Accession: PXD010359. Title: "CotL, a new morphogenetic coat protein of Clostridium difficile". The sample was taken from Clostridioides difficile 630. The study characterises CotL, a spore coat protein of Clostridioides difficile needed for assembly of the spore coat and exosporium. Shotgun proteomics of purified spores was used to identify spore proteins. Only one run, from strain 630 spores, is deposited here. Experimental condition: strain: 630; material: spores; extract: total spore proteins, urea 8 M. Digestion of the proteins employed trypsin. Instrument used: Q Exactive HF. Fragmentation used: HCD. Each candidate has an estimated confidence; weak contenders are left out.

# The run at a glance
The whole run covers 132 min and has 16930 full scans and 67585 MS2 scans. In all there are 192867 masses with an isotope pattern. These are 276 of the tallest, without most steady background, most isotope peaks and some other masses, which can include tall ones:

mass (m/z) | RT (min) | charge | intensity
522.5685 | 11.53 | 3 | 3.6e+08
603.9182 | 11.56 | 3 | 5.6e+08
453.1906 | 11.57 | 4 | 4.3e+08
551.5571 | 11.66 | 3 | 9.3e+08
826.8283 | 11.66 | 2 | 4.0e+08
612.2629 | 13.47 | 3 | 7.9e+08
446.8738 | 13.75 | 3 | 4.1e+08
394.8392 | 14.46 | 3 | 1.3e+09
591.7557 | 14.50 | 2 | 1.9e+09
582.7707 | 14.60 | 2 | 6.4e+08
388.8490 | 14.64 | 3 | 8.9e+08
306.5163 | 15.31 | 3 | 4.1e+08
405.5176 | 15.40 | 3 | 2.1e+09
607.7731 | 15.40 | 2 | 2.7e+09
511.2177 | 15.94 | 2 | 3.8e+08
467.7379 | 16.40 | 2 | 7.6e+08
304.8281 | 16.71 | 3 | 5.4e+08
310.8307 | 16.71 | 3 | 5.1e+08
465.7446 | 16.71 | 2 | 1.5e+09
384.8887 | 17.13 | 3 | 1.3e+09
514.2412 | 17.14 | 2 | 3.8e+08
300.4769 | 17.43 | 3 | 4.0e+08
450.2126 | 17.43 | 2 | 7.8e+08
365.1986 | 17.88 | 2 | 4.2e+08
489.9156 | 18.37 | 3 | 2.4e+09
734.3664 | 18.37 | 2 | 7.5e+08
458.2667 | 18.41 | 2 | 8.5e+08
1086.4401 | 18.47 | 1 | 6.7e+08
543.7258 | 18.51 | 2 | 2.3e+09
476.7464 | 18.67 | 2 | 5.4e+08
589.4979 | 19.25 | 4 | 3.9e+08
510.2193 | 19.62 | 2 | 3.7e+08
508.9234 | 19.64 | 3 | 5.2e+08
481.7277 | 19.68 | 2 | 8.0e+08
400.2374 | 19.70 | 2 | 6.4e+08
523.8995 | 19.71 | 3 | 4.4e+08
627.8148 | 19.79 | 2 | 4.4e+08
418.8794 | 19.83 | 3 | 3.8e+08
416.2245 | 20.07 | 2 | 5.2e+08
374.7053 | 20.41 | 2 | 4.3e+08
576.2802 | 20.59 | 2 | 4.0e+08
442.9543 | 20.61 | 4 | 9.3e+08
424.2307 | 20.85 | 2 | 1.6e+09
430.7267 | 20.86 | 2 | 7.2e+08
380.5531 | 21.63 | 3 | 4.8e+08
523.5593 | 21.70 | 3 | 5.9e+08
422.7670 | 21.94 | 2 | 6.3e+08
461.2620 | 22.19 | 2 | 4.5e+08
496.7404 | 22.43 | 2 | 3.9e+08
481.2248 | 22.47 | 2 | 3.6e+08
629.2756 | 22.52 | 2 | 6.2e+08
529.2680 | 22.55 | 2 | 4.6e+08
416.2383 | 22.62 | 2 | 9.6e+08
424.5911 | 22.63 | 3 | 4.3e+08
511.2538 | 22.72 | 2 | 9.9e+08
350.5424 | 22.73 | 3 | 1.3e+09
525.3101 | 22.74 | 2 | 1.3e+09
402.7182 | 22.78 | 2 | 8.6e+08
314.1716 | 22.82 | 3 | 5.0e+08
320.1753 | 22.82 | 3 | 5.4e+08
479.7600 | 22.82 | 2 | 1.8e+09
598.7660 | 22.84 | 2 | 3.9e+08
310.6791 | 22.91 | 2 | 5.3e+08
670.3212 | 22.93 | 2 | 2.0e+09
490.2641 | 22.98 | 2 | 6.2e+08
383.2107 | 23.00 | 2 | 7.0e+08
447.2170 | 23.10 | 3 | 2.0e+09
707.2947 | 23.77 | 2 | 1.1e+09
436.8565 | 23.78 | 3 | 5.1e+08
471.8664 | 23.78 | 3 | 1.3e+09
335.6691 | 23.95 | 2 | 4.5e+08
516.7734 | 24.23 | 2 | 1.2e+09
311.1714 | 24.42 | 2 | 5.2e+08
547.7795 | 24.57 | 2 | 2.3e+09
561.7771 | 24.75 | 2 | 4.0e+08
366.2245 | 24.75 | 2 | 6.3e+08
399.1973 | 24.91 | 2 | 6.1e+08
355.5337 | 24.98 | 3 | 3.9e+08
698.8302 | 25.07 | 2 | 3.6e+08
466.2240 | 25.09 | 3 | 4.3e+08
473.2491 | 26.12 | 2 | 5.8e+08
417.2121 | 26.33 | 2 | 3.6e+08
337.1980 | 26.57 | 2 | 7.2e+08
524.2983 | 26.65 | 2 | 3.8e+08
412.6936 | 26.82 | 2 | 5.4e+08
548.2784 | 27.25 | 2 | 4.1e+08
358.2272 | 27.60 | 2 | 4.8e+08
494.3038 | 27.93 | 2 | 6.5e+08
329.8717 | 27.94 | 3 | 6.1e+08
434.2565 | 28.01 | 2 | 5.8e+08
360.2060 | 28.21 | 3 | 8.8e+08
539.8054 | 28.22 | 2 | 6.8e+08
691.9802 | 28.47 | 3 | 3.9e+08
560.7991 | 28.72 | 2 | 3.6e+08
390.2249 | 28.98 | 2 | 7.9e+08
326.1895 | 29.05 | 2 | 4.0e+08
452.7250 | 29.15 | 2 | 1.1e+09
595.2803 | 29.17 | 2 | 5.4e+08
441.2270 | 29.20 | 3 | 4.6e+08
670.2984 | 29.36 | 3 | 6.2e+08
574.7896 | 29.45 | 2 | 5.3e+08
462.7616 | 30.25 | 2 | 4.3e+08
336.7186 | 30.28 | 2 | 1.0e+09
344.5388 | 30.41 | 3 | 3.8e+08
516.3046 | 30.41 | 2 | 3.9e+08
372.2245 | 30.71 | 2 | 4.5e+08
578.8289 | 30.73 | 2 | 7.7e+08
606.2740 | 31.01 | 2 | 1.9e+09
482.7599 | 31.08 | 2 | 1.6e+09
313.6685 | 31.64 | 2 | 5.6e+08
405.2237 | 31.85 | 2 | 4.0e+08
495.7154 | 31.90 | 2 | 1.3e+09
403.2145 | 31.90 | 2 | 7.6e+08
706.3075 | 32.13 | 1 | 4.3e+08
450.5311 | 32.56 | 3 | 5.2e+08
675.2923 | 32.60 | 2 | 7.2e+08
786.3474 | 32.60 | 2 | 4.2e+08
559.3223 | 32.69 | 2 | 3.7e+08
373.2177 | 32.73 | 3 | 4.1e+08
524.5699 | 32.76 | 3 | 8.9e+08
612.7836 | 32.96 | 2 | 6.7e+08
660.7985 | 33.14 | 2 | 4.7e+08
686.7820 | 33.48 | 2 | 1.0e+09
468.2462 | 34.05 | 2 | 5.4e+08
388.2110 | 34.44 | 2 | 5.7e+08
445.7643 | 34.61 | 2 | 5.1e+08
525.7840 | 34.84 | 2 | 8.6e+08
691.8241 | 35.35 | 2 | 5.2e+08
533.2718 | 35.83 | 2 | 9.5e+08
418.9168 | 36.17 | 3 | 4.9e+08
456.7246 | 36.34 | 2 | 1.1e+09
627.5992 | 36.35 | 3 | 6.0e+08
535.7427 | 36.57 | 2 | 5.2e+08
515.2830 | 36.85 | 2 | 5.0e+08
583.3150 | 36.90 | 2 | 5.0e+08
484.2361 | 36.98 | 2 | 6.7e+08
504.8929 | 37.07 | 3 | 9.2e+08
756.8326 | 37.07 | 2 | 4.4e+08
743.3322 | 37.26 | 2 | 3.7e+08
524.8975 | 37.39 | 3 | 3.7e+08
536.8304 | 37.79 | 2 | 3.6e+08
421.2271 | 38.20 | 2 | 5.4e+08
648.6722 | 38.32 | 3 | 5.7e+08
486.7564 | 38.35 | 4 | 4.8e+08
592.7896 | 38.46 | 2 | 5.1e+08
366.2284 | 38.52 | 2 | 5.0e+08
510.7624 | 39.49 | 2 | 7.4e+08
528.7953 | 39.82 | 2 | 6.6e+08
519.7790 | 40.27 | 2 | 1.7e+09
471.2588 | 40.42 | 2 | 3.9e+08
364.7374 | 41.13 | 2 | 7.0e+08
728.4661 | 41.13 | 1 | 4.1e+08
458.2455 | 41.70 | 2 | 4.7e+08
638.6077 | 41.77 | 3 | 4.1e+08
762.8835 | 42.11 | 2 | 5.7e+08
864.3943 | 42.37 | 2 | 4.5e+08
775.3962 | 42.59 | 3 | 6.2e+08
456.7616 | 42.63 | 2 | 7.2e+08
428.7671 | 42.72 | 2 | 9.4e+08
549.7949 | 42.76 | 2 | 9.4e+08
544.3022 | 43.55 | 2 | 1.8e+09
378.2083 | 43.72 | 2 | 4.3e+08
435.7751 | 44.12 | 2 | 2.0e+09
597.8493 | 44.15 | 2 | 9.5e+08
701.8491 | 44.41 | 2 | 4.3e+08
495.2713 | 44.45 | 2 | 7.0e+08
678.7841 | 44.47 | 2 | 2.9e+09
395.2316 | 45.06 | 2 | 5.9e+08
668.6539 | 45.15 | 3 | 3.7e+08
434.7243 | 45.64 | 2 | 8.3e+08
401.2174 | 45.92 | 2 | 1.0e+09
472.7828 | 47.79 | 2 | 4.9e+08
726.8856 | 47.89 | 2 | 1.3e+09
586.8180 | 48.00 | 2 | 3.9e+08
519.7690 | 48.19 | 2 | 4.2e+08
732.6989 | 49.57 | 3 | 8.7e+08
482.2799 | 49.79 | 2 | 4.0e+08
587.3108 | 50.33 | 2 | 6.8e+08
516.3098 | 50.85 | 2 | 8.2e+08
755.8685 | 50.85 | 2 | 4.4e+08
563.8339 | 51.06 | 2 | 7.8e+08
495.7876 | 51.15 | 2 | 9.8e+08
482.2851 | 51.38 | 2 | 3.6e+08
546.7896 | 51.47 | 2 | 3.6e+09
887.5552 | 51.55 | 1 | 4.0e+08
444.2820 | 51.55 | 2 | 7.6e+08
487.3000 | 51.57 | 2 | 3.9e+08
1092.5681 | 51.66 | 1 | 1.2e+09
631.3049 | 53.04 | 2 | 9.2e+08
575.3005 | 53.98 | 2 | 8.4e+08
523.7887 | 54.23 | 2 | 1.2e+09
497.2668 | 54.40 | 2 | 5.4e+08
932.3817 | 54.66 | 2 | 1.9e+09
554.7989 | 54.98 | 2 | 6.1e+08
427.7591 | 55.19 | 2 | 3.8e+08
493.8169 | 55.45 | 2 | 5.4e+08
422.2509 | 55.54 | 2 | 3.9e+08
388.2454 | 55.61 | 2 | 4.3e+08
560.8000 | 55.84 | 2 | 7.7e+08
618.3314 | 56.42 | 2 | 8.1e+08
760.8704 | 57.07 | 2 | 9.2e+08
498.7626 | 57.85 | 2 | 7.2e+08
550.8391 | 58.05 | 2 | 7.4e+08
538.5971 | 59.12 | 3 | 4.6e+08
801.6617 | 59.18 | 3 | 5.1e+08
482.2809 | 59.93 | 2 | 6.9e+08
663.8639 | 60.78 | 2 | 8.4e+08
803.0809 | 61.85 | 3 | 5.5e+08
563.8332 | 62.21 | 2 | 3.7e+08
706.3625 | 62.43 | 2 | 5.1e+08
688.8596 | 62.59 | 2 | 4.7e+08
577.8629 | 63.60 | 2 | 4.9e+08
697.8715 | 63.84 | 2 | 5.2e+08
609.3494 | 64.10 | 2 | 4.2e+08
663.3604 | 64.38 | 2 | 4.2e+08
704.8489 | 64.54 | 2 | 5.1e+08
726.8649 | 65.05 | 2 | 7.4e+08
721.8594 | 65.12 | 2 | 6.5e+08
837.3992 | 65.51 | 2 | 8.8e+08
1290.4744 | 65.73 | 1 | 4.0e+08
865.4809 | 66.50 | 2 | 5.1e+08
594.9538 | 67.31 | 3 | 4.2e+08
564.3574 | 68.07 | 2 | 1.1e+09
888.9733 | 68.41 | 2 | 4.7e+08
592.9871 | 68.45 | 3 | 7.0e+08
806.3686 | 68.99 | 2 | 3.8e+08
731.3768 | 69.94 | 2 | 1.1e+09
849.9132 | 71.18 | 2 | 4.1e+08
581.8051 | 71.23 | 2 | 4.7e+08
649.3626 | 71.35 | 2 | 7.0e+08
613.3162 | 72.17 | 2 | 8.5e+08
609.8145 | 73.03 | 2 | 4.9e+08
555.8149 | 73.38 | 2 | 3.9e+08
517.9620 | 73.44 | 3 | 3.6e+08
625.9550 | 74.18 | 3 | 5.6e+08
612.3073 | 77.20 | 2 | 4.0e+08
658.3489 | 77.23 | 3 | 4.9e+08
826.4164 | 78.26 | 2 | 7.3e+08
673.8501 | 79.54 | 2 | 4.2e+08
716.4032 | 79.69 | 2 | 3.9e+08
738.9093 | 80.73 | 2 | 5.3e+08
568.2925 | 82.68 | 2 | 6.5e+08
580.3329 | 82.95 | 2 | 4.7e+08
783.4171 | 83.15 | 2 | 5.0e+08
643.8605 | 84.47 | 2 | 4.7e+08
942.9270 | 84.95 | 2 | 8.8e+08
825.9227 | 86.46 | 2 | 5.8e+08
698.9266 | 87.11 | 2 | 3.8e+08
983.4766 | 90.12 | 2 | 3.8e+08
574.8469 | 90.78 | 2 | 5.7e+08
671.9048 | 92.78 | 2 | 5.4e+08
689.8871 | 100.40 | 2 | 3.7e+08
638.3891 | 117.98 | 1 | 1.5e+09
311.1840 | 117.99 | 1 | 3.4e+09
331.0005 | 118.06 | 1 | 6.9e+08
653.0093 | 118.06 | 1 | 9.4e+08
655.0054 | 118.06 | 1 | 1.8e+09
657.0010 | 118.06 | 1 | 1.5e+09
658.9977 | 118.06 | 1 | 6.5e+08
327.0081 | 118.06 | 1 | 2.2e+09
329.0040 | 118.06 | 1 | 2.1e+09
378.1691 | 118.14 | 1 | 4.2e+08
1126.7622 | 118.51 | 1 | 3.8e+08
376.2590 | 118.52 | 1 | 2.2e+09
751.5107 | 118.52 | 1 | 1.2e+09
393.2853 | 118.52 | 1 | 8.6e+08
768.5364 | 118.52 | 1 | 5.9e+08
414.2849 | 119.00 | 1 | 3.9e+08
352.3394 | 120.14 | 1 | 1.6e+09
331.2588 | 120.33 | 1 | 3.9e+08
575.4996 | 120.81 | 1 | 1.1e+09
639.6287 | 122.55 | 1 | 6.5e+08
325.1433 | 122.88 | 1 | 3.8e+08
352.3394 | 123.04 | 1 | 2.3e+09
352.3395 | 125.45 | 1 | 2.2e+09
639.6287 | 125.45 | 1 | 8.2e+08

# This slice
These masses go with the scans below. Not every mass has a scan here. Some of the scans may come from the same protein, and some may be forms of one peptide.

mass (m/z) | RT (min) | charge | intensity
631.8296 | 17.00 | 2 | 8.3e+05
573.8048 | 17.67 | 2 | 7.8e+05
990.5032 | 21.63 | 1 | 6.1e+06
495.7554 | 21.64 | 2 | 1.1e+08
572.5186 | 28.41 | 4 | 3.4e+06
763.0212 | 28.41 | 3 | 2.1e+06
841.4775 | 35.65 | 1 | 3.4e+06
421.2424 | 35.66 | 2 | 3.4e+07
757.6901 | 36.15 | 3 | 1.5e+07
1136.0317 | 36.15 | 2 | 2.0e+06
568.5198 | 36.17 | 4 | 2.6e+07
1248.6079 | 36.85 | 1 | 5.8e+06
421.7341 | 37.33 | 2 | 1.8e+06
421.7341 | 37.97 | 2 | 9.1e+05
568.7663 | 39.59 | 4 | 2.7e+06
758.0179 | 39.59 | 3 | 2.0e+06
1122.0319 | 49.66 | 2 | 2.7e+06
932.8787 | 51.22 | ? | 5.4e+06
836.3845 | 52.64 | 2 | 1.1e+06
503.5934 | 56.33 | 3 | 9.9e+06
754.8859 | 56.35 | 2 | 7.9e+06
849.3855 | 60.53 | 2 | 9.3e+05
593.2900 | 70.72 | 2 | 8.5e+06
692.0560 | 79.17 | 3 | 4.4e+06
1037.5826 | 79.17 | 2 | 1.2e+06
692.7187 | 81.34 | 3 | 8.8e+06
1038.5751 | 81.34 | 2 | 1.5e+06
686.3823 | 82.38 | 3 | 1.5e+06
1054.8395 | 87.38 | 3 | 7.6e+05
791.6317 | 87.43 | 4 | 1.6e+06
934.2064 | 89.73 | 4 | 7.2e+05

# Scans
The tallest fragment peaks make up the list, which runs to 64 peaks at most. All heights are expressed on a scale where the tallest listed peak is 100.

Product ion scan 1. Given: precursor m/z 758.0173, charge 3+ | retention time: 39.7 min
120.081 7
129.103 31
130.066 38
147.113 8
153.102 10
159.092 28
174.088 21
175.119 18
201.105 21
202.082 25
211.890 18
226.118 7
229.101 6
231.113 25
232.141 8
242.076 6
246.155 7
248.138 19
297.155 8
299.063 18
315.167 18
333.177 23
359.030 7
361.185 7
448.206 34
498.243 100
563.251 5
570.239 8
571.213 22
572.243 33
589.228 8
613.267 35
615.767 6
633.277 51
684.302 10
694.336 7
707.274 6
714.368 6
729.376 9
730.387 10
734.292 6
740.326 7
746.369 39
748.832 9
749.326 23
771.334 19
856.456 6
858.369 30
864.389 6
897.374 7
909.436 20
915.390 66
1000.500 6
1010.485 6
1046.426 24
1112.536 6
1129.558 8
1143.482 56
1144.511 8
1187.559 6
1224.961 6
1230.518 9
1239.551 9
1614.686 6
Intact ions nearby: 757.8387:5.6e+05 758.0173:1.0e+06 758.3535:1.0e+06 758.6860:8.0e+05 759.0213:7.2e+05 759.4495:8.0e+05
Best hit: NSLTNKPTWSPMGSSAN[Deamidated]HEGR - near certain
Fragment matches:
159.09  immonium W
174.09  a(2)
175.12  y(1)
201.11  internal-PM-CO
202.08  b(2)
229.10  internal-PM
232.14  y(2)
297.16  b(3)-H2O
315.17  b(3)
361.19  y(3)
498.24  y(4)
563.25  y(11)-H2O(2+)
572.24  y(11)(2+)
613.27  y(5)
615.77  y(12)(2+)
684.30  y(6)
771.33  y(7)
856.46  b(8)
858.37  y(8)
897.37  y(9)-H2O
915.39  y(9)
1046.43  y(10)
1112.54  b(10)-NH3
1129.56  b(10)
1143.48  y(11)
1230.52  y(12)
1614.69  y(15)

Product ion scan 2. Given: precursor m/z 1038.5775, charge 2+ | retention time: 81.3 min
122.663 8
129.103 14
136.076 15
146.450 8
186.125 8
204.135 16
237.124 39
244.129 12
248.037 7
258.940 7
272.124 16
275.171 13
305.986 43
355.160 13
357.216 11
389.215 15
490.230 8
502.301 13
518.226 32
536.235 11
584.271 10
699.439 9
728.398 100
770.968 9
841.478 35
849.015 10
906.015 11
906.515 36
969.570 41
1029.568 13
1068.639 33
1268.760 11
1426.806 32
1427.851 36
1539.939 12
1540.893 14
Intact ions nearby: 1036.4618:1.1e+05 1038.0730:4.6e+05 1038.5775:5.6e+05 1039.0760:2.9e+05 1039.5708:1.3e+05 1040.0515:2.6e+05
Best hit: TYN[Deamidated]GVLGTTVVKLPELNAGK via the M+1 peak - very likely
Fragment matches:
129.10  y(1)-H2O
136.08  immonium Y
186.13  y(2)-H2O
204.14  y(2)
237.12  a(2)
272.12  internal-N[Deamidated]GV
275.17  y(3)
389.22  y(4)
502.30  y(5)
518.23  b(5)-H2O
536.24  b(5)
728.40  y(7)
841.48  y(8)
906.02  y(18)(2+)
906.52  y(18)(2+) isotope
969.57  y(9)
1029.57  prec-NH3(2+)
1068.64  y(10)
1268.76  y(12)
1426.81  y(14)

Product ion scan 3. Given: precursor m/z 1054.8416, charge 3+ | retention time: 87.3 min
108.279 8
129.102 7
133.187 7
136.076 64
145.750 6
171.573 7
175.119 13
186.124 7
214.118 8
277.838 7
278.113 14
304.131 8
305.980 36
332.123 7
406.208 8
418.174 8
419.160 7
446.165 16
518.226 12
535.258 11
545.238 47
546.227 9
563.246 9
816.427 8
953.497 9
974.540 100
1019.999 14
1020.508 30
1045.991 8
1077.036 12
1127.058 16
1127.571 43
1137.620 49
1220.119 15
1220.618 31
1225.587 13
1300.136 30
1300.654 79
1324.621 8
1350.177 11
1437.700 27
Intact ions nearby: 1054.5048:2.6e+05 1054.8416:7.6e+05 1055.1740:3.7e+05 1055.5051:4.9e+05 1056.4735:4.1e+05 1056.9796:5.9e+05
Best hit: EGYNVC[Carbamidomethyl]SVTIATDDKAHYYPGASNFIIR via the M+1 peak - very likely
Fragment matches:
136.08  immonium Y
175.12  y(1)
186.12  internal-NV-CO
214.12  internal-NV
278.11  internal-YN
332.12  b(3)-H2O
446.17  b(4)-H2O
545.24  b(5)-H2O
546.23  b(5)-NH3
563.25  b(5)
974.54  y(9)
1020.00  y(18)(2+)
1020.51  y(18)(2+) isotope
1127.06  y(20)(2+)
1220.12  y(22)(2+)
1220.62  y(22)(2+) isotope
1300.14  y(23)(2+)
1300.65  y(11)

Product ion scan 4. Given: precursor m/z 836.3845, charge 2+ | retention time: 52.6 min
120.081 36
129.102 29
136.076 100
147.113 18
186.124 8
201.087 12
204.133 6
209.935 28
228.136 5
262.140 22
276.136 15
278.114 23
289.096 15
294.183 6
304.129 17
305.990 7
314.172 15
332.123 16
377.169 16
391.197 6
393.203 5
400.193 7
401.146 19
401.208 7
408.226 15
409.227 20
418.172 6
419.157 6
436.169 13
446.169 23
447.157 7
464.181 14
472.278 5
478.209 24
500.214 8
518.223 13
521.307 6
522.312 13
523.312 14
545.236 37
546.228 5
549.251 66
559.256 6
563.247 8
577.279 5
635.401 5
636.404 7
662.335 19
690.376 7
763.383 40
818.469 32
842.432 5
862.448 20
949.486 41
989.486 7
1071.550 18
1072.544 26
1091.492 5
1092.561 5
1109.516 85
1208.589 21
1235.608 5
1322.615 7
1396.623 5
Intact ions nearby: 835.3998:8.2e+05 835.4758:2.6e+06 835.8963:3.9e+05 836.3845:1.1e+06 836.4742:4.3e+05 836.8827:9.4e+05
Best hit: EGYNVC[Carbamidomethyl]SVTIATDDK - very likely
Fragment matches:
129.10  y(1)-H2O
136.08  immonium Y
147.11  y(1)
262.14  y(2)
278.11  internal-YN
332.12  b(3)-H2O
377.17  y(3)
446.17  b(4)-H2O
447.16  b(4)-NH3
464.18  b(4)
478.21  y(4)
545.24  b(5)-H2O
546.23  b(5)-NH3
549.25  y(5)
563.25  b(5)
662.34  y(6)
763.38  y(7)
862.45  y(8)
949.49  y(9)
1091.49  y(10)-H2O
1109.52  y(10)
1208.59  y(11)
1322.62  y(12)

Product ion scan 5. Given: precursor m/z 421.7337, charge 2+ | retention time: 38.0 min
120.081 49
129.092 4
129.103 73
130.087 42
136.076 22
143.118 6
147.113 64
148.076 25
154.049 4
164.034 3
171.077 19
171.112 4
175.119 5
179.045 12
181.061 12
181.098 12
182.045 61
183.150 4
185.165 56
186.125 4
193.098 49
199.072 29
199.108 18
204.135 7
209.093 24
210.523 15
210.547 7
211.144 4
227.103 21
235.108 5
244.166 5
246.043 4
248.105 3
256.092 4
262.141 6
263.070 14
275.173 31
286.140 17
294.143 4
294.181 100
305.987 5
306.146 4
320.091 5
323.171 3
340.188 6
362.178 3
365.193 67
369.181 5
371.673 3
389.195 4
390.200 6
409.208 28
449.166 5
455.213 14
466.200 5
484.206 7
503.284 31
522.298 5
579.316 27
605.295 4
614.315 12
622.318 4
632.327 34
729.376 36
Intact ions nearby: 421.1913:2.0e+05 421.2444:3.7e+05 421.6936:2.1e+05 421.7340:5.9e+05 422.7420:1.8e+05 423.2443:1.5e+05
Best hit: LPELN[Deamidated]AGK - near certain
Fragment matches:
129.10  y(1)-H2O
130.09  y(1)-NH3
147.11  y(1)
183.15  a(2)
186.13  y(2)-H2O
204.14  y(2)
211.14  b(2)
275.17  y(3)
340.19  b(3)
365.19  y(7)(2+)
390.20  y(4)
455.21  internal-PELN[Deamidated]
503.28  y(5)
614.32  y(6)-H2O
632.33  y(6)
729.38  y(7)

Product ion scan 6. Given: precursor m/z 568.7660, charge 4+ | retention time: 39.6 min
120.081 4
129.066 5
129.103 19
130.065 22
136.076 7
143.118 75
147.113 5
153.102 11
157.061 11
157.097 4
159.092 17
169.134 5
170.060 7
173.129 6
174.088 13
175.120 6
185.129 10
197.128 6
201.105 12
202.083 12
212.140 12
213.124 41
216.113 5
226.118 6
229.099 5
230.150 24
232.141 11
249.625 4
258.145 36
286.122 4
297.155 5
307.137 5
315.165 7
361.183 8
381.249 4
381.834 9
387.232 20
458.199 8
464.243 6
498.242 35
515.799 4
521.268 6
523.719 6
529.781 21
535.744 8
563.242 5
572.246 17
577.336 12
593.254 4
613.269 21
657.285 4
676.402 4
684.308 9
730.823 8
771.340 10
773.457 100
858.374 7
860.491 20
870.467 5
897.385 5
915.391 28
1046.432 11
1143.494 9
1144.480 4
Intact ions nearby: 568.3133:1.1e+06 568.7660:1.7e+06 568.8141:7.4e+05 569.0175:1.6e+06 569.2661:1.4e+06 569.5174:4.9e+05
The same neutral mass as scan 1, at another charge and at about the same time. Recurring here: scan 1's y(5), y(6), y(7), y(8), y(9), y(10), y(11) and y(11)(2+).
Best hit: NSLTNKPTWSPMGSSAN[Deamidated]HEGR - near certain
Fragment matches:
159.09  immonium W
174.09  a(2)
175.12  y(1)
202.08  b(2)
232.14  y(2)
249.63  y(4)(2+)
286.12  internal-PMG
297.16  b(3)-H2O
307.14  y(5)(2+)
315.17  b(3)
361.18  y(3)
381.83  y(11)(3+)
458.20  y(9)(2+)
498.24  y(4)
523.72  y(10)(2+)
563.24  y(11)-H2O(2+)
572.25  y(11)(2+)
613.27  y(5)
684.31  y(6)
771.34  y(7)
858.37  y(8)
897.39  y(9)-H2O
915.39  y(9)
1046.43  y(10)
1143.49  y(11)

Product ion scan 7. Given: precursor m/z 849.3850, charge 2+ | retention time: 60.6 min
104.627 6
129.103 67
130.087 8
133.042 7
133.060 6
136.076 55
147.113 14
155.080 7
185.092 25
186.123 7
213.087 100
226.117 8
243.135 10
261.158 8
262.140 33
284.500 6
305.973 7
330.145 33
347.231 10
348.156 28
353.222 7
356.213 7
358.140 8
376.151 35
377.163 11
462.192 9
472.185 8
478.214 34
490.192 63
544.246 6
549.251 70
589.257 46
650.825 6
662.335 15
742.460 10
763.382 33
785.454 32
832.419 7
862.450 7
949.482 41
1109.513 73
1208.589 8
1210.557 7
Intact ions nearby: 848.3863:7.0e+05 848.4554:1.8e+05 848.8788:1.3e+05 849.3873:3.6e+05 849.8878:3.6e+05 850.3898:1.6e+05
Against scan 4, the neutral mass is about 26.00 Da heavier. Shared peaks include scan 4's y(4), y(5), y(6), y(7), y(8), y(9), y(10) and y(11). Moved by the same mass: that scan's b(4) to 490.19, b(5) to 589.26.
Best hit: [Delta:H(2)C(2)]-EGYNVC[Carbamidomethyl]SVTIATDDK - very likely
Fragment matches:
129.10  y(1)-H2O
130.09  y(1)-NH3
133.04  immonium C(cam)
136.08  immonium Y
147.11  y(1)
185.09  a(2)
213.09  b(2)
262.14  y(2)
348.16  a(3)
358.14  b(3)-H2O
376.15  b(3)
377.16  y(3)
472.19  b(4)-H2O
478.21  y(4)
490.19  b(4)
549.25  y(5)
589.26  b(5)
662.34  y(6)
763.38  y(7)
862.45  y(8)
949.48  y(9)
1109.51  y(10)
1208.59  y(11)

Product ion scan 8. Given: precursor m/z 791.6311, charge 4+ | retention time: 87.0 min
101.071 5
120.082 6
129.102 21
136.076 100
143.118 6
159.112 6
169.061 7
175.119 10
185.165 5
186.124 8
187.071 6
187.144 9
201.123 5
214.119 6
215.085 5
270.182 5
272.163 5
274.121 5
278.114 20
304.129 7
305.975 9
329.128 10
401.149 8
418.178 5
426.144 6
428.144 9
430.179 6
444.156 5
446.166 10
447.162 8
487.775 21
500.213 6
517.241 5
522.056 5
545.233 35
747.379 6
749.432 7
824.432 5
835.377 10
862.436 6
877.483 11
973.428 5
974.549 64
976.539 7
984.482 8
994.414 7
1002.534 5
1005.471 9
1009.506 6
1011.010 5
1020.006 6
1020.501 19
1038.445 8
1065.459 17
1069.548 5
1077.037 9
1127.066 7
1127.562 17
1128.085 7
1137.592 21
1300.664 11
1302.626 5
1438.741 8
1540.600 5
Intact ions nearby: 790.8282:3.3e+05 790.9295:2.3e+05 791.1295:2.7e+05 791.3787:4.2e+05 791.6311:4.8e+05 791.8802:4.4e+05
Best hit: EGYNVC[Carbamidomethyl]SVTIATDDKAHYYPGASNFIIR via the M+2 peak - very likely
Fragment matches:
120.08  immonium F
136.08  immonium Y
169.06  b(2)-H2O
175.12  y(1)
186.12  internal-NV-CO
187.07  b(2)
201.12  internal-VT
214.12  internal-NV
278.11  internal-YN
446.17  b(4)-H2O
487.78  y(9)(2+)
545.23  b(5)-H2O
749.43  y(6)
877.48  y(8)
974.55  y(9)
984.48  y(17)(2+)
1011.01  y(18)-H2O(2+)
1020.01  y(18)(2+)
1020.50  y(18)(2+) isotope
1127.07  y(20)(2+)
1127.56  y(20)(2+) isotope
1137.59  y(10)
1300.66  y(11)

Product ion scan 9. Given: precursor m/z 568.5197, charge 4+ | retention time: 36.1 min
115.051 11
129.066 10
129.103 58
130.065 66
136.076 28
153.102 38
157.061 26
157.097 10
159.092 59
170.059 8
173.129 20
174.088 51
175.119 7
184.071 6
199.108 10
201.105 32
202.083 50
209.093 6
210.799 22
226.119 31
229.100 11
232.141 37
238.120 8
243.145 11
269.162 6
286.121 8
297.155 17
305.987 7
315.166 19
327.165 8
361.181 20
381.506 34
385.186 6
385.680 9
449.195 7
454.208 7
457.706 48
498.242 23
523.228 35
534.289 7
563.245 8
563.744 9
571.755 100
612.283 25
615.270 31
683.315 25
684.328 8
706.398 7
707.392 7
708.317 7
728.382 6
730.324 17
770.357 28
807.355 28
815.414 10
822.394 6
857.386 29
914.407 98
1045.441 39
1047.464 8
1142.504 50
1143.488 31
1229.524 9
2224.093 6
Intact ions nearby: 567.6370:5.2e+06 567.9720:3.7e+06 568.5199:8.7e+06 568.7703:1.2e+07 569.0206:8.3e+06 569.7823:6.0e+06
Relative to scan 1, this peptide measures about 0.98 Da lighter. Shared peaks include that scan's b(2), b(3), y(1), y(2), y(3) and y(4). Shifted by that mass: scan 1's y(5) to 612.28, y(6) to 683.32, y(7) to 770.36, y(8) to 857.39, y(9) to 914.41.
Best hit: NSLTNKPTWSPMGSSANHEGR - near certain
Fragment matches:
159.09  immonium W
174.09  a(2)
175.12  y(1)
184.07  b(2)-H2O
199.11  internal-PT
201.11  internal-PM-CO
202.08  b(2)
229.10  internal-PM
232.14  y(2)
243.15  internal-NK
286.12  internal-PMG
297.16  b(3)-H2O
315.17  b(3)
361.18  y(3)
381.51  y(11)(3+)
385.19  internal-PTW
385.68  y(7)(2+)
449.20  y(9)-NH3(2+)
457.71  y(9)(2+)
498.24  y(4)
523.23  y(10)(2+)
563.25  y(11)-NH3(2+)
563.74  y(11)-NH3(2+) isotope
571.76  y(11)(2+)
612.28  y(5)
615.27  y(12)(2+)
683.32  y(6)
708.32  y(13)(2+)
770.36  y(7)
807.36  y(15)(2+)
857.39  y(8)
914.41  y(9)
1045.44  y(10)
1142.50  y(11)
1229.52  y(12)

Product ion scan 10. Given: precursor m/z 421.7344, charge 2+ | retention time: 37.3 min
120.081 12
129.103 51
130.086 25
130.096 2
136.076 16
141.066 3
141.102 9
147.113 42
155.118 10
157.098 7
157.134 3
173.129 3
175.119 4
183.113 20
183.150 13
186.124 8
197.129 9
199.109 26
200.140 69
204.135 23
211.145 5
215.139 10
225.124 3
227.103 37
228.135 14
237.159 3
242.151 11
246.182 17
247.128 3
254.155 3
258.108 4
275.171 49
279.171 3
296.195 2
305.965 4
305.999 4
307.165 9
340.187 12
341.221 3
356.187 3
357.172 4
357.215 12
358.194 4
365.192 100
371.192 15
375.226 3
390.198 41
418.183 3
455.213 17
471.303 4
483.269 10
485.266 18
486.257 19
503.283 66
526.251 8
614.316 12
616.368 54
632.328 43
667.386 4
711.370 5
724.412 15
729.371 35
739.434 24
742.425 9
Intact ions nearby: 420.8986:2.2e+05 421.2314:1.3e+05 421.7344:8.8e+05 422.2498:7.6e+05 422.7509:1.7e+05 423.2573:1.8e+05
The same precursor as scan 5. Recurring here: scan 5's y(1), y(2), y(3), y(4), y(5), y(6), y(7) and y(7)(2+).
Best hit: LPELN[Deamidated]AGK - near certain
Fragment matches:
129.10  y(1)-H2O
130.09  y(1)-NH3
147.11  y(1)
183.15  a(2)
186.12  y(2)-H2O
199.11  internal-PE-CO
204.14  y(2)
211.15  b(2)
227.10  internal-PE
275.17  y(3)
340.19  b(3)
356.19  y(7)-H2O(2+)
365.19  y(7)(2+)
390.20  y(4)
455.21  internal-PELN[Deamidated]
486.26  y(5)-NH3
503.28  y(5)
526.25  internal-PELN[Deamidated]A
614.32  y(6)-H2O
632.33  y(6)
711.37  y(7)-H2O
729.37  y(7)

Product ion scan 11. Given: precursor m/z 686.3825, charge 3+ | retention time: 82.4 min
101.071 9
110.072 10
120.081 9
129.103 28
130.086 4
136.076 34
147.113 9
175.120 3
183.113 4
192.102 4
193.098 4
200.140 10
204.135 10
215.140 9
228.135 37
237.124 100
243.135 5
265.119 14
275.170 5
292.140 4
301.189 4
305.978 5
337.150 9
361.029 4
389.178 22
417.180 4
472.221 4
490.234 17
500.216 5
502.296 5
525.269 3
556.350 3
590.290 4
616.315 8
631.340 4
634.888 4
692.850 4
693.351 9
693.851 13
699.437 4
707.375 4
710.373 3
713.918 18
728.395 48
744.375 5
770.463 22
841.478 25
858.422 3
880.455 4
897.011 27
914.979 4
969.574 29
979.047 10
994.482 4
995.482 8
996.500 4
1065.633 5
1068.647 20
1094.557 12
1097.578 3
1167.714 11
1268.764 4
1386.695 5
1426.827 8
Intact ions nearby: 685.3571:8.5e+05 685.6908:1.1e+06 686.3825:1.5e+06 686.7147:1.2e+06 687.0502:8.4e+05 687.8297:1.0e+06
Compared with scan 10, this peptide measures about 1214.67 Da heavier. The peaks in common include scan 10's y(1), y(2) and y(3).
Best hit: TYN[Ammonia-loss]GVLGTTVVKLPELNAGK - likely
Fragment matches:
129.10  y(1)-H2O
130.09  y(1)-NH3
136.08  immonium Y
147.11  y(1)
200.14  internal-LN-CO
204.14  y(2)
215.14  internal-EL-CO
228.14  internal-LN
237.12  a(2)
243.14  internal-EL
265.12  b(2)
275.17  y(3)
417.18  internal-YN[Ammonia-loss]GV
500.22  b(5)-H2O
502.30  y(5)
525.27  internal-PELNA
631.34  y(6)
634.89  y(12)(2+)
713.92  y(14)(2+)
728.40  y(7)
770.46  y(15)(2+)
841.48  y(8)
897.01  y(18)(2+)
969.57  y(9)
1068.65  y(10)
1167.71  y(11)
1268.76  y(12)
1426.83  y(14)

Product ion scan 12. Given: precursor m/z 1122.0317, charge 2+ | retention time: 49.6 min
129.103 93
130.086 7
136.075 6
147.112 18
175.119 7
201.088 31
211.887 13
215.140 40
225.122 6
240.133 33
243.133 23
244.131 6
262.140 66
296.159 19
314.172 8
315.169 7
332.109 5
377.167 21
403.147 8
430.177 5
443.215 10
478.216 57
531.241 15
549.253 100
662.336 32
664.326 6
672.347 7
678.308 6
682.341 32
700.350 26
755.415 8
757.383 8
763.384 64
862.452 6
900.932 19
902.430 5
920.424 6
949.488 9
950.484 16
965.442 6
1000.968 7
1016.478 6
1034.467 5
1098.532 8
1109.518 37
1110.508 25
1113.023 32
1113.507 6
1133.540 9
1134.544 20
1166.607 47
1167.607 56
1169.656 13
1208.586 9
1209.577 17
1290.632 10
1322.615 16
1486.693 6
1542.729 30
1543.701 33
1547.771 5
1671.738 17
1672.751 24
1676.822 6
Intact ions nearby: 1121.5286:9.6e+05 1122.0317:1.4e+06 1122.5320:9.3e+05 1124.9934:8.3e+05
Best hit: EIAEKEGYNVC[Carbamidomethyl]SVTIATDDK via the M+1 peak - very likely or EIAEKEGYN[Deamidated]VC[Carbamidomethyl]SVTIATDDK - long shot
Fragment matches (first sequence):
129.10  y(1)-H2O
130.09  y(1)-NH3
136.08  immonium Y
147.11  y(1)
201.09  internal-AE
215.14  a(2)
225.12  b(2)-H2O
243.13  b(2)
244.13  y(2)-H2O
262.14  y(2)
296.16  b(3)-H2O
314.17  b(3)
315.17  internal-KEG
332.11  internal-TDD
377.17  y(3)
403.15  internal-ATDD
443.22  b(4)
478.22  y(4)
531.24  y(5)-H2O
549.25  y(5)
662.34  y(6)
682.34  b(6)-H2O
700.35  b(6)
757.38  b(7)
763.38  y(7)
862.45  y(8)
902.43  b(8)-H2O
920.42  b(8)
949.49  y(9)
950.48  y(9) isotope
1016.48  b(9)-H2O
1034.47  b(9)
1109.52  y(10)
1113.02  prec-NH3(2+)
1133.54  b(10)
1134.54  b(10) isotope
1208.59  y(11)
1322.62  y(12)
1542.73  y(14)
1671.74  y(15)
1672.75  y(15) isotope

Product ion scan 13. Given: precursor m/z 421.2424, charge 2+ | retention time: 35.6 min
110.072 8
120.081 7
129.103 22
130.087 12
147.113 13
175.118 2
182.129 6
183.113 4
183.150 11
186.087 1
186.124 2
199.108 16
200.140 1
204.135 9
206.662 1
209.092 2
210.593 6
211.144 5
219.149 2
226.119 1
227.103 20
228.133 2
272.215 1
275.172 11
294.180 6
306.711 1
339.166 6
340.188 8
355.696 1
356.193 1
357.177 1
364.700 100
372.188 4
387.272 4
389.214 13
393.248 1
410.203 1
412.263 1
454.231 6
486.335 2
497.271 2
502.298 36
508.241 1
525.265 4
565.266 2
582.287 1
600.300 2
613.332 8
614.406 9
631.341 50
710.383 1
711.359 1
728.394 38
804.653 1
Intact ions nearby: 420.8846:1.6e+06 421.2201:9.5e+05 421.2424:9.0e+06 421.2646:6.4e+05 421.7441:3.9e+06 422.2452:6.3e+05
Compared with scan 5, this peptide measures about 0.98 Da lighter. Recurring here: that scan's b(2), b(3), y(1), y(2) and y(3). Shifted by that mass, divided by the ion's charge: that scan's y(4) to 389.21, y(5) to 502.30, y(6) to 631.34, y(7) to 728.39, y(7)(2+) to 364.70.
Best hit: LPELNAGK - near certain
Fragment matches:
129.10  y(1)-H2O
130.09  y(1)-NH3
147.11  y(1)
183.15  a(2)
186.09  internal-NA
186.12  y(2)-H2O
199.11  internal-PE-CO
200.14  internal-LN-CO
204.14  y(2)
209.09  internal-PE-H2O
211.14  b(2)
227.10  internal-PE
228.13  internal-LN
275.17  y(3)
339.17  internal-ELN-H2O
340.19  b(3)
355.70  y(7)-H2O(2+)
356.19  y(7)-NH3(2+)
357.18  internal-ELN
364.70  y(7)(2+)
372.19  y(4)-NH3
389.21  y(4)
454.23  internal-PELN
502.30  y(5)
525.27  internal-PELNA
582.29  internal-PELNAG
613.33  y(6)-H2O
631.34  y(6)
710.38  y(7)-H2O
728.39  y(7)

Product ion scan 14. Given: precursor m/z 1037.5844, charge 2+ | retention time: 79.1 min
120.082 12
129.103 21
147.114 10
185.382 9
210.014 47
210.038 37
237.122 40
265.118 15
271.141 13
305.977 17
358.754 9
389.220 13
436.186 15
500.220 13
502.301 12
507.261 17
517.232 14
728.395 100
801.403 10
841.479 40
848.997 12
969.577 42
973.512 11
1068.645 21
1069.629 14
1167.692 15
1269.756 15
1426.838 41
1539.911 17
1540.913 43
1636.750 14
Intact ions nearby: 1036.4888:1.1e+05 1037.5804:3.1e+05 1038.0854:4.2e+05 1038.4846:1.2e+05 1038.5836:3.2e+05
Compared with scan 13, the neutral mass is about 1232.68 Da heavier. Shared peaks include scan 13's y(1), y(4), y(5) and y(7).
Best hit: TYNGVLGTTVVKLPELNAGK - near certain
Fragment matches:
129.10  y(1)-H2O
147.11  y(1)
237.12  a(2)
265.12  b(2)
271.14  internal-NGV
389.22  y(4)
436.19  b(4)
502.30  y(5)
517.23  b(5)-H2O
728.40  y(7)
841.48  y(8)
969.58  y(9)
1068.65  y(10)
1167.69  y(11)
1426.84  y(14)
1539.91  y(15)

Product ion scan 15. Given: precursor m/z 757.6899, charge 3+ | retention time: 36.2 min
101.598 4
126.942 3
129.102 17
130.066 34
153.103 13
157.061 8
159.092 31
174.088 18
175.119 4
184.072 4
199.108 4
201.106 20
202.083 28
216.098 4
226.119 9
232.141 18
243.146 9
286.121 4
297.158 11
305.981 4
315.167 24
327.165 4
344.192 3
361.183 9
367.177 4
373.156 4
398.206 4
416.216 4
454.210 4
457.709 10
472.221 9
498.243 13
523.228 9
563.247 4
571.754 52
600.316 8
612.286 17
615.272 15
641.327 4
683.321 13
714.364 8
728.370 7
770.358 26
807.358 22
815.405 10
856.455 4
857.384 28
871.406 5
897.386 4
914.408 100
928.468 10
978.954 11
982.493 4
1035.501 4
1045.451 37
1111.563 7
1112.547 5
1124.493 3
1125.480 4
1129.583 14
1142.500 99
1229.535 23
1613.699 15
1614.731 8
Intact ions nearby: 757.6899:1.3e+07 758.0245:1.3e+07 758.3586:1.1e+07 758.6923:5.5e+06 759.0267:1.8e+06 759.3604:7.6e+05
The same neutral mass as scan 9, in a different charge state and at about the same time. Shared peaks include scan 9's y(9)(2+), y(10), y(10)(2+), y(11), y(11)(2+), y(12), y(12)(2+) and y(15)(2+).
Best hit: NSLTNKPTWSPMGSSANHEGR - near certain
Fragment matches:
159.09  immonium W
174.09  a(2)
175.12  y(1)
184.07  b(2)-H2O
199.11  internal-PT
202.08  b(2)
216.10  internal-TN
232.14  y(2)
243.15  internal-NK
286.12  internal-PMG
297.16  b(3)-H2O
315.17  b(3)
344.19  internal-TNK
361.18  y(3)
373.16  internal-SPMG
398.21  b(4)-H2O
416.22  b(4)
457.71  y(9)(2+)
472.22  internal-PTWS
498.24  y(4)
523.23  y(10)(2+)
563.25  y(11)-NH3(2+)
571.75  y(11)(2+)
612.29  y(5)
615.27  y(12)(2+)
641.33  b(6)-NH3
683.32  y(6)
770.36  y(7)
807.36  y(15)(2+)
856.46  b(8)
857.38  y(8)
871.41  y(16)(2+)
897.39  y(9)-NH3
914.41  y(9)
978.95  y(18)(2+)
1035.50  y(19)(2+)
1045.45  y(10)
1111.56  b(10)-H2O
1112.55  b(10)-NH3
1124.49  y(11)-H2O
1125.48  y(11)-NH3
1142.50  y(11)
1229.54  y(12)
1613.70  y(15)

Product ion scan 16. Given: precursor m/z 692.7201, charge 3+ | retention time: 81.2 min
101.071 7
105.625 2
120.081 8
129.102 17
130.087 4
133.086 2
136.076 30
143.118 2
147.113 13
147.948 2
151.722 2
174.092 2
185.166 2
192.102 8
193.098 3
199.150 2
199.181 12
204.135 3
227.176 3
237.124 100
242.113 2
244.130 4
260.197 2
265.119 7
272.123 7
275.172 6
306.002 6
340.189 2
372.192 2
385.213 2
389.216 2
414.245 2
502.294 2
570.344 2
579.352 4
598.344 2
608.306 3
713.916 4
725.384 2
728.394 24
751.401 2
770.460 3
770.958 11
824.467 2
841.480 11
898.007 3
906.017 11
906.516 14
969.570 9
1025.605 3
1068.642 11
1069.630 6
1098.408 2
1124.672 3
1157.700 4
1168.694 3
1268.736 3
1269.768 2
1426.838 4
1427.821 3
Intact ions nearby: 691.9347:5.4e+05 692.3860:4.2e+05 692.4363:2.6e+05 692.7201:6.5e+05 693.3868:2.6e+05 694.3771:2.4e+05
Best hit: TYN[Deamidated]GVLGTTVVKLPELNAGK via the M+1 peak - very likely
Fragment matches:
129.10  y(1)-H2O
130.09  y(1)-NH3
136.08  immonium Y
147.11  y(1)
204.14  y(2)
237.12  a(2)
265.12  b(2)
272.12  internal-N[Deamidated]GV
275.17  y(3)
340.19  internal-LPE
372.19  y(4)-NH3
389.22  y(4)
502.29  y(5)
713.92  y(14)(2+)
728.39  y(7)
770.46  y(15)(2+)
770.96  y(15)(2+) isotope
841.48  y(8)
906.02  y(18)(2+)
906.52  y(18)(2+) isotope
969.57  y(9)
1068.64  y(10)
1426.84  y(14)

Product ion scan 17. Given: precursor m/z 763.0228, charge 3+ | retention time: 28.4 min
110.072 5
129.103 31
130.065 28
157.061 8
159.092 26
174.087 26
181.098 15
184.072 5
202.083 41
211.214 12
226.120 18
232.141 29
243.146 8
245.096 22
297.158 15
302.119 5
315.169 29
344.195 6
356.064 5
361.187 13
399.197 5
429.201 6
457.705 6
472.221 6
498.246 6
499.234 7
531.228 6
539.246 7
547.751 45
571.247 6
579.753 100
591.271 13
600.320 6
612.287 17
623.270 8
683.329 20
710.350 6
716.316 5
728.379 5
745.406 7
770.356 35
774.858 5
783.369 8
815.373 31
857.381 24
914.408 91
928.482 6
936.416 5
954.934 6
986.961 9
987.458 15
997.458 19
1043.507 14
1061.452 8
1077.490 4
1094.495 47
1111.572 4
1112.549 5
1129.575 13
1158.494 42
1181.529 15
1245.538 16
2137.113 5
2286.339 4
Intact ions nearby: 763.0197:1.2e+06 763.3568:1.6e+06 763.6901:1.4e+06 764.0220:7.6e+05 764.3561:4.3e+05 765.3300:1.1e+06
Compared with scan 9, this peptide measures about 16.00 Da heavier. The peaks in common include that scan's y(3), y(4), y(5), y(6), y(7), y(8), y(9) and y(9)(2+). Moved by the same mass, divided by the ion's charge: that scan's y(10) to 1061.45, y(10)(2+) to 531.23, y(11) to 1158.49, y(11)(2+) to 579.75, y(12) to 1245.54.
Best hit: NSLTNKPTWSPM[Oxidation]GSSANHEGR - near certain
Fragment matches:
110.07  immonium H
159.09  immonium W
174.09  a(2)
181.10  y(3)(2+)
184.07  b(2)-H2O
202.08  b(2)
232.14  y(2)
243.15  internal-NK
245.10  internal-PM[Oxidation]
297.16  b(3)-H2O
302.12  internal-PM[Oxidation]G
315.17  b(3)
344.20  internal-TNK
361.19  y(3)
399.20  b(4)-NH3
429.20  y(8)(2+)
457.71  y(9)(2+)
472.22  internal-PTWS
498.25  y(4)
499.23  y(10)-CH4SO(2+)
531.23  y(10)(2+)
571.25  y(11)-NH3(2+)
579.75  y(11)(2+)
591.27  y(12)-CH4SO(2+)
612.29  y(5)
623.27  y(12)(2+)
683.33  y(6)
716.32  y(13)(2+)
770.36  y(7)
783.37  y(15)-CH4SO(2+)
815.37  y(15)(2+)
857.38  y(8)
914.41  y(9)
936.42  y(17)(2+)
954.93  b(18)-H2O(2+)
986.96  y(18)(2+)
987.46  y(18)(2+) isotope
997.46  y(10)-CH4SO
1043.51  y(19)(2+)
1061.45  y(10)
1111.57  b(10)-H2O
1112.55  b(10)-NH3
1129.58  b(10)
1158.49  y(11)
1245.54  y(12)

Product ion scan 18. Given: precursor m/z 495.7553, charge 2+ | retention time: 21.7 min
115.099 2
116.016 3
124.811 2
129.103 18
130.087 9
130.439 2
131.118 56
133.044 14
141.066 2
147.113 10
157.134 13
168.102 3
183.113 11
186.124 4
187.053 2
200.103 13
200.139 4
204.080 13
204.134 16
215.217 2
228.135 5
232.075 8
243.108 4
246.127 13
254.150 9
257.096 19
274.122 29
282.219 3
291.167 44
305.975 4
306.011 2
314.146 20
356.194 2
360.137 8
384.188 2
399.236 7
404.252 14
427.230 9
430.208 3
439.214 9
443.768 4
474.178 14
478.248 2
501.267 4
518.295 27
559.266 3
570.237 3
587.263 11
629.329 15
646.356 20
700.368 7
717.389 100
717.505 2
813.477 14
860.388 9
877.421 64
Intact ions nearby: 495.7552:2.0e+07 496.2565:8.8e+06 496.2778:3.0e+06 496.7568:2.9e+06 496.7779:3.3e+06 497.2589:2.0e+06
Best hit: IC[Carbamidomethyl]AQNISGK - near certain
Fragment matches:
129.10  y(1)-H2O
130.09  y(1)-NH3
133.04  immonium C(cam)
147.11  y(1)
186.12  y(2)-H2O
200.10  internal-AQ
200.14  internal-NI-CO
204.08  internal-C[Carbamidomethyl]A-CO
204.13  y(2)
228.14  internal-NI
232.08  internal-C[Carbamidomethyl]A
243.11  internal-QN
246.13  a(2)
274.12  b(2)
291.17  y(3)
314.15  internal-AQN
356.19  internal-QNI
360.14  internal-C[Carbamidomethyl]AQ
404.25  y(4)
427.23  internal-AQNI
430.21  y(8)-H2O(2+)
439.21  y(8)(2+)
474.18  internal-C[Carbamidomethyl]AQN
501.27  y(5)-NH3
518.30  y(5)
559.27  a(5)
570.24  b(5)-NH3
587.26  b(5)
629.33  y(6)-NH3
646.36  y(6)
700.37  y(7)-NH3
717.39  y(7)
860.39  y(8)-NH3
877.42  y(8)

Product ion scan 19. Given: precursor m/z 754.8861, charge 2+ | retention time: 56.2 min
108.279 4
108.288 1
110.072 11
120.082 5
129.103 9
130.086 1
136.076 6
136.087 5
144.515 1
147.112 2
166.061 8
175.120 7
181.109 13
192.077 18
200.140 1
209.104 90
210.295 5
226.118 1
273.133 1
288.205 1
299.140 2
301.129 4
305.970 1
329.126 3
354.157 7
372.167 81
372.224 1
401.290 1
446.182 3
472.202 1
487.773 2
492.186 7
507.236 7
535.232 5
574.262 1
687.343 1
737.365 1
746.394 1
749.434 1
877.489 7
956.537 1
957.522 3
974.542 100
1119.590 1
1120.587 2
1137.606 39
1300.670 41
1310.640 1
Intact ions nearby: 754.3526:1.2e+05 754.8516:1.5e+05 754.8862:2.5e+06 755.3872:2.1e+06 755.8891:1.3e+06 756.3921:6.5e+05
Best hit: AHYYPGASNFIIR - near certain
Fragment matches:
110.07  immonium H
120.08  immonium F
136.08  immonium Y
175.12  y(1)
181.11  a(2)
209.10  b(2)
226.12  internal-PGA
273.13  internal-HY-CO
288.21  y(2)
301.13  internal-HY
354.16  b(3)-H2O
372.17  b(3)
401.29  y(3)
472.20  b(9)-H2O(2+)
487.77  y(9)(2+)
507.24  a(4)
535.23  b(4)
574.26  internal-PGASNF
749.43  y(6)
877.49  y(8)
956.54  y(9)-H2O
957.52  y(9)-NH3
974.54  y(9)
1119.59  y(10)-H2O
1120.59  y(10)-NH3
1137.61  y(10)
1300.67  y(11)

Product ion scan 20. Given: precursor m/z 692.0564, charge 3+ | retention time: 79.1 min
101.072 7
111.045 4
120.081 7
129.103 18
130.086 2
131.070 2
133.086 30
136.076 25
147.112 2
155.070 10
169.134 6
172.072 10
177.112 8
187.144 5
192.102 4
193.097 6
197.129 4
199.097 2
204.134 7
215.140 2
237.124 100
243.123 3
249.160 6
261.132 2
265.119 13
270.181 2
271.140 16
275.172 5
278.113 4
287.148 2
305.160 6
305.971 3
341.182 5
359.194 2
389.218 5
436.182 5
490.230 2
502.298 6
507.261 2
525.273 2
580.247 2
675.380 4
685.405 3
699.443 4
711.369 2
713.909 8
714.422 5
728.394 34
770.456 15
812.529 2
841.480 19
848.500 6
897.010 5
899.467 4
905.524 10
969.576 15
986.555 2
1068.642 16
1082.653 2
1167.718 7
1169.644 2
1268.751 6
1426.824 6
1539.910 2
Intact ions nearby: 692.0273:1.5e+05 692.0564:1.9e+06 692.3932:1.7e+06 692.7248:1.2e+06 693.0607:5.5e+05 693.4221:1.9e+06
The same neutral mass as scan 14, at another charge and at about the same time. Recurring here: that scan's y(5), y(7), y(8), y(9), y(10), y(11), y(14) and y(15).
Best hit: TYNGVLGTTVVKLPELNAGK - near certain
Fragment matches:
129.10  y(1)-H2O
130.09  y(1)-NH3
136.08  immonium Y
147.11  y(1)
172.07  internal-NG
204.13  y(2)
237.12  a(2)
265.12  b(2)
270.18  internal-GVL
271.14  internal-NGV
275.17  y(3)
278.11  internal-YN
359.19  internal-GTTV
389.22  y(4)
436.18  b(4)
502.30  y(5)
685.41  y(13)(2+)
711.37  y(7)-NH3
713.91  y(14)(2+)
728.39  y(7)
770.46  y(15)(2+)
841.48  y(8)
848.50  y(17)(2+)
897.01  y(18)-NH3(2+)
905.52  y(18)(2+)
969.58  y(9)
1068.64  y(10)
1167.72  y(11)
1268.75  y(12)
1426.82  y(14)
1539.91  y(15)

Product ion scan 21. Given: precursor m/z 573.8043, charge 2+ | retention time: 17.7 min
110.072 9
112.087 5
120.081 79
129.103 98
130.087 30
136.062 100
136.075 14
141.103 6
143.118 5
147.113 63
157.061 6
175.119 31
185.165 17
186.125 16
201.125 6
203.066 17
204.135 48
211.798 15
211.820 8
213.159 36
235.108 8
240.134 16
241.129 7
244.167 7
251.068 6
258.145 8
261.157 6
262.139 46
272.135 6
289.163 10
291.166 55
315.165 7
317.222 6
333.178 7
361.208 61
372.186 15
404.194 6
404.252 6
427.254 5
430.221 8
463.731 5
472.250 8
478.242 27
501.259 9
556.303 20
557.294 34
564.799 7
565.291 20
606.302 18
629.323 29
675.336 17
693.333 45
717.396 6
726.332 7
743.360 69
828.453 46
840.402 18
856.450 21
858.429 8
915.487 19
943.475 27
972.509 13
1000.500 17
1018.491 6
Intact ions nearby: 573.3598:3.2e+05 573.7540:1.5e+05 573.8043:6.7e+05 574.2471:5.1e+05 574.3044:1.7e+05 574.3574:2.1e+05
Against scan 18, this peptide measures about 156.10 Da heavier. Recurring here: that scan's y(1), y(2), y(3), y(4) and y(7). Shifted by that mass: scan 18's b(2) to 430.22 (b(3) here), b(5) to 743.36 (b(6) here).
Best hit: RIC[Carbamidomethyl]AQNISGK - near certain
Fragment matches:
112.09  immonium R-NH3
129.10  y(1)-H2O
130.09  y(1)-NH3
147.11  y(1)
186.13  y(2)-H2O
204.14  y(2)
240.13  internal-ISG-H2O
258.15  internal-ISG
291.17  y(3)
315.17  b(5)(2+)
372.19  b(6)(2+)
404.25  y(4)
430.22  b(3)
463.73  b(8)-NH3(2+)
472.25  b(8)(2+)
501.26  b(4)
564.80  prec-H2O(2+)
565.29  prec-NH3(2+)
629.32  b(5)
717.40  y(7)
726.33  b(6)-NH3
743.36  b(6)
828.45  a(7)
856.45  b(7)
915.49  a(8)
943.48  b(8)
972.51  y(9)-H2O
1000.50  b(9)

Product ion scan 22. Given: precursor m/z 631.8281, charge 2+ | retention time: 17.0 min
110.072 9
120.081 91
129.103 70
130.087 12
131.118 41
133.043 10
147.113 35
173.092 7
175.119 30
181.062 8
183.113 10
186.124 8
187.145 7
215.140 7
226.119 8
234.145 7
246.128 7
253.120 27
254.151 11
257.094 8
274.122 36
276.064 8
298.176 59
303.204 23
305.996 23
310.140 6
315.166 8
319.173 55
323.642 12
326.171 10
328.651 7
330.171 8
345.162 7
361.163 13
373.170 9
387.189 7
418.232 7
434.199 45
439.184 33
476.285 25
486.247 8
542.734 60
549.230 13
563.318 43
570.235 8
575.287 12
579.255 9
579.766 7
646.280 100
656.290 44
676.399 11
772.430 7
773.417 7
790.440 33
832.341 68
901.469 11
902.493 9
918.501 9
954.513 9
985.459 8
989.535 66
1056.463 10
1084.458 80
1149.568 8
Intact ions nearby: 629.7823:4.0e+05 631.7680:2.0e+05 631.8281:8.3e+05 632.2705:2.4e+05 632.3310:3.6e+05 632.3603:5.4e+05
Against scan 18, the neutral mass is about 272.15 Da heavier. Shared peaks include that scan's b(2) and y(1). Shifted by that mass: scan 18's y(2) to 476.29 (y(4) here), y(3) to 563.32 (y(5) here), y(4) to 676.40 (y(6) here), y(5) to 790.44 (y(7) here), y(6) to 918.50 (y(8) here).
Best hit: IC[Carbamidomethyl]AQNISGK[Carbamidomethyl]SK - likely
Fragment matches:
129.10  y(1)-H2O
130.09  y(1)-NH3
133.04  immonium C(cam)
147.11  y(1)
234.15  y(2)
246.13  a(2)
274.12  b(2)
315.17  internal-NIS
345.16  b(3)
476.29  y(4)
563.32  y(5)
570.24  b(5)-NH3
575.29  y(10)(2+)
676.40  y(6)
772.43  y(7)-H2O
773.42  y(7)-NH3
790.44  y(7)
901.47  y(8)-NH3
918.50  y(8)
989.54  y(9)
1149.57  y(10)

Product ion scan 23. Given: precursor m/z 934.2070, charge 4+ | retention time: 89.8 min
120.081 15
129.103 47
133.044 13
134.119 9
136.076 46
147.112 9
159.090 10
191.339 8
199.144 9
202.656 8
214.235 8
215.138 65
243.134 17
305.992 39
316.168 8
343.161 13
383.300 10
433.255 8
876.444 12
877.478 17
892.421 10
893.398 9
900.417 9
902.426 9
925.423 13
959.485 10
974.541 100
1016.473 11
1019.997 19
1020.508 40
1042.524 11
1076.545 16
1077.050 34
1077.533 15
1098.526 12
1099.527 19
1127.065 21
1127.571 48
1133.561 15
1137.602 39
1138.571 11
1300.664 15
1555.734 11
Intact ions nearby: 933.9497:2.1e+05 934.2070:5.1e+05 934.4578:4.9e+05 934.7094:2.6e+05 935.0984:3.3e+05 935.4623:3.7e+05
Best hit: EIAEKEGYNVC[Carbamidomethyl]SVTIATDDKAHYYPGASNFIIR via the M+2 peak - very likely
Fragment matches:
120.08  immonium F
133.04  immonium C(cam)
136.08  immonium Y
215.14  a(2)
243.13  b(2)
876.44  y(15)(2+)
877.48  y(8)
902.43  b(8)-H2O
974.54  y(9)
1016.47  b(9)-H2O
1020.00  y(18)(2+)
1076.55  y(19)(2+)
1077.05  y(19)(2+) isotope
1127.07  y(20)(2+)
1127.57  y(20)(2+) isotope
1133.56  b(10)
1137.60  y(10)
1300.66  y(11)

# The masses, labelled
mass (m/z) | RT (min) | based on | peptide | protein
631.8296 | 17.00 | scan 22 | IC[Carbamidomethyl]AQNISGK[Carbamidomethyl]SK (uncertain) | Coenzyme A disulfide reductase (CoA-disulfide reductase) (CoADR) (Q187A7), if the peptide is right
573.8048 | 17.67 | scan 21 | RIC[Carbamidomethyl]AQNISGK | Coenzyme A disulfide reductase (CoA-disulfide reductase) (CoADR) (Q187A7)
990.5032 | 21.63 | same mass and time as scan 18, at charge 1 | IC[Carbamidomethyl]AQNISGK | Coenzyme A disulfide reductase (CoA-disulfide reductase) (CoADR) (Q187A7)
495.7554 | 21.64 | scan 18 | IC[Carbamidomethyl]AQNISGK | Coenzyme A disulfide reductase (CoA-disulfide reductase) (CoADR) (Q187A7)
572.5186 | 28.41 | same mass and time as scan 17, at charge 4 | NSLTNKPTWSPM[Oxidation]GSSANHEGR | Coenzyme A disulfide reductase (CoA-disulfide reductase) (CoADR) (Q187A7)
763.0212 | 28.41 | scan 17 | NSLTNKPTWSPM[Oxidation]GSSANHEGR | Coenzyme A disulfide reductase (CoA-disulfide reductase) (CoADR) (Q187A7)
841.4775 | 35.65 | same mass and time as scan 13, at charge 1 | LPELNAGK | Coenzyme A disulfide reductase (CoA-disulfide reductase) (CoADR) (Q187A7)
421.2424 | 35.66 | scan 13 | LPELNAGK | Coenzyme A disulfide reductase (CoA-disulfide reductase) (CoADR) (Q187A7)
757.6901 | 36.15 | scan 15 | NSLTNKPTWSPMGSSANHEGR | Coenzyme A disulfide reductase (CoA-disulfide reductase) (CoADR) (Q187A7)
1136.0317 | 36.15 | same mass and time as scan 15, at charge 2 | NSLTNKPTWSPMGSSANHEGR | Coenzyme A disulfide reductase (CoA-disulfide reductase) (CoADR) (Q187A7)
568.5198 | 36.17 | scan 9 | NSLTNKPTWSPMGSSANHEGR | Coenzyme A disulfide reductase (CoA-disulfide reductase) (CoADR) (Q187A7)
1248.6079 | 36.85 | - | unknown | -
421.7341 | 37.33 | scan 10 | LPELN[Deamidated]AGK | Coenzyme A disulfide reductase (CoA-disulfide reductase) (CoADR) (Q187A7)
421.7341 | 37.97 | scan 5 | LPELN[Deamidated]AGK | Coenzyme A disulfide reductase (CoA-disulfide reductase) (CoADR) (Q187A7)
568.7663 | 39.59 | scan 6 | NSLTNKPTWSPMGSSAN[Deamidated]HEGR | Coenzyme A disulfide reductase (CoA-disulfide reductase) (CoADR) (Q187A7)
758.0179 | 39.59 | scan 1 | NSLTNKPTWSPMGSSAN[Deamidated]HEGR | Coenzyme A disulfide reductase (CoA-disulfide reductase) (CoADR) (Q187A7)
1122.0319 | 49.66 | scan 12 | EIAEKEGYNVC[Carbamidomethyl]SVTIATDDK via the M+1 peak | Coenzyme A disulfide reductase (CoA-disulfide reductase) (CoADR) (Q187A7)
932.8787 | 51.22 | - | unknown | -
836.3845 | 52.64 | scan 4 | EGYNVC[Carbamidomethyl]SVTIATDDK | Coenzyme A disulfide reductase (CoA-disulfide reductase) (CoADR) (Q187A7)
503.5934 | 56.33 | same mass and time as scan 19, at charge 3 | AHYYPGASNFIIR | Coenzyme A disulfide reductase (CoA-disulfide reductase) (CoADR) (Q187A7)
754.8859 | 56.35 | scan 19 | AHYYPGASNFIIR | Coenzyme A disulfide reductase (CoA-disulfide reductase) (CoADR) (Q187A7)
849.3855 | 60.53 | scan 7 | [Delta:H(2)C(2)]-EGYNVC[Carbamidomethyl]SVTIATDDK | Coenzyme A disulfide reductase (CoA-disulfide reductase) (CoADR) (Q187A7)
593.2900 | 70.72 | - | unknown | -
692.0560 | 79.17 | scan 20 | TYNGVLGTTVVKLPELNAGK | Coenzyme A disulfide reductase (CoA-disulfide reductase) (CoADR) (Q187A7)
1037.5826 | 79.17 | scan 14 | TYNGVLGTTVVKLPELNAGK | Coenzyme A disulfide reductase (CoA-disulfide reductase) (CoADR) (Q187A7)
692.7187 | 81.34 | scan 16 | TYN[Deamidated]GVLGTTVVKLPELNAGK via the M+1 peak | Coenzyme A disulfide reductase (CoA-disulfide reductase) (CoADR) (Q187A7)
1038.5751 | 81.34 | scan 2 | TYN[Deamidated]GVLGTTVVKLPELNAGK via the M+1 peak | Coenzyme A disulfide reductase (CoA-disulfide reductase) (CoADR) (Q187A7)
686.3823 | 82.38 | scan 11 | TYN[Ammonia-loss]GVLGTTVVKLPELNAGK (uncertain) | Coenzyme A disulfide reductase (CoA-disulfide reductase) (CoADR) (Q187A7), if the peptide is right
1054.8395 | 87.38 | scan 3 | EGYNVC[Carbamidomethyl]SVTIATDDKAHYYPGASNFIIR via the M+1 peak | Coenzyme A disulfide reductase (CoA-disulfide reductase) (CoADR) (Q187A7)
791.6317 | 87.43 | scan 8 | EGYNVC[Carbamidomethyl]SVTIATDDKAHYYPGASNFIIR via the M+2 peak | Coenzyme A disulfide reductase (CoA-disulfide reductase) (CoADR) (Q187A7)
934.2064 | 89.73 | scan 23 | EIAEKEGYNVC[Carbamidomethyl]SVTIATDDKAHYYPGASNFIIR via the M+2 peak | Coenzyme A disulfide reductase (CoA-disulfide reductase) (CoADR) (Q187A7)

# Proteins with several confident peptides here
- Scans 1, 2, 3, 4, 5, 6, 7, 8, 9, 10, 12, 13, 14, 15, 16, 17, 18, 19, 20, 21 and 23: 10 peptides of Coenzyme A disulfide reductase (CoA-disulfide reductase) (CoADR) (CD630_17970, Q187A7). These scans cover residues 288-317, 320-339 and 345-377 of its 543 residues. Scans 11 and 22 may belong here too.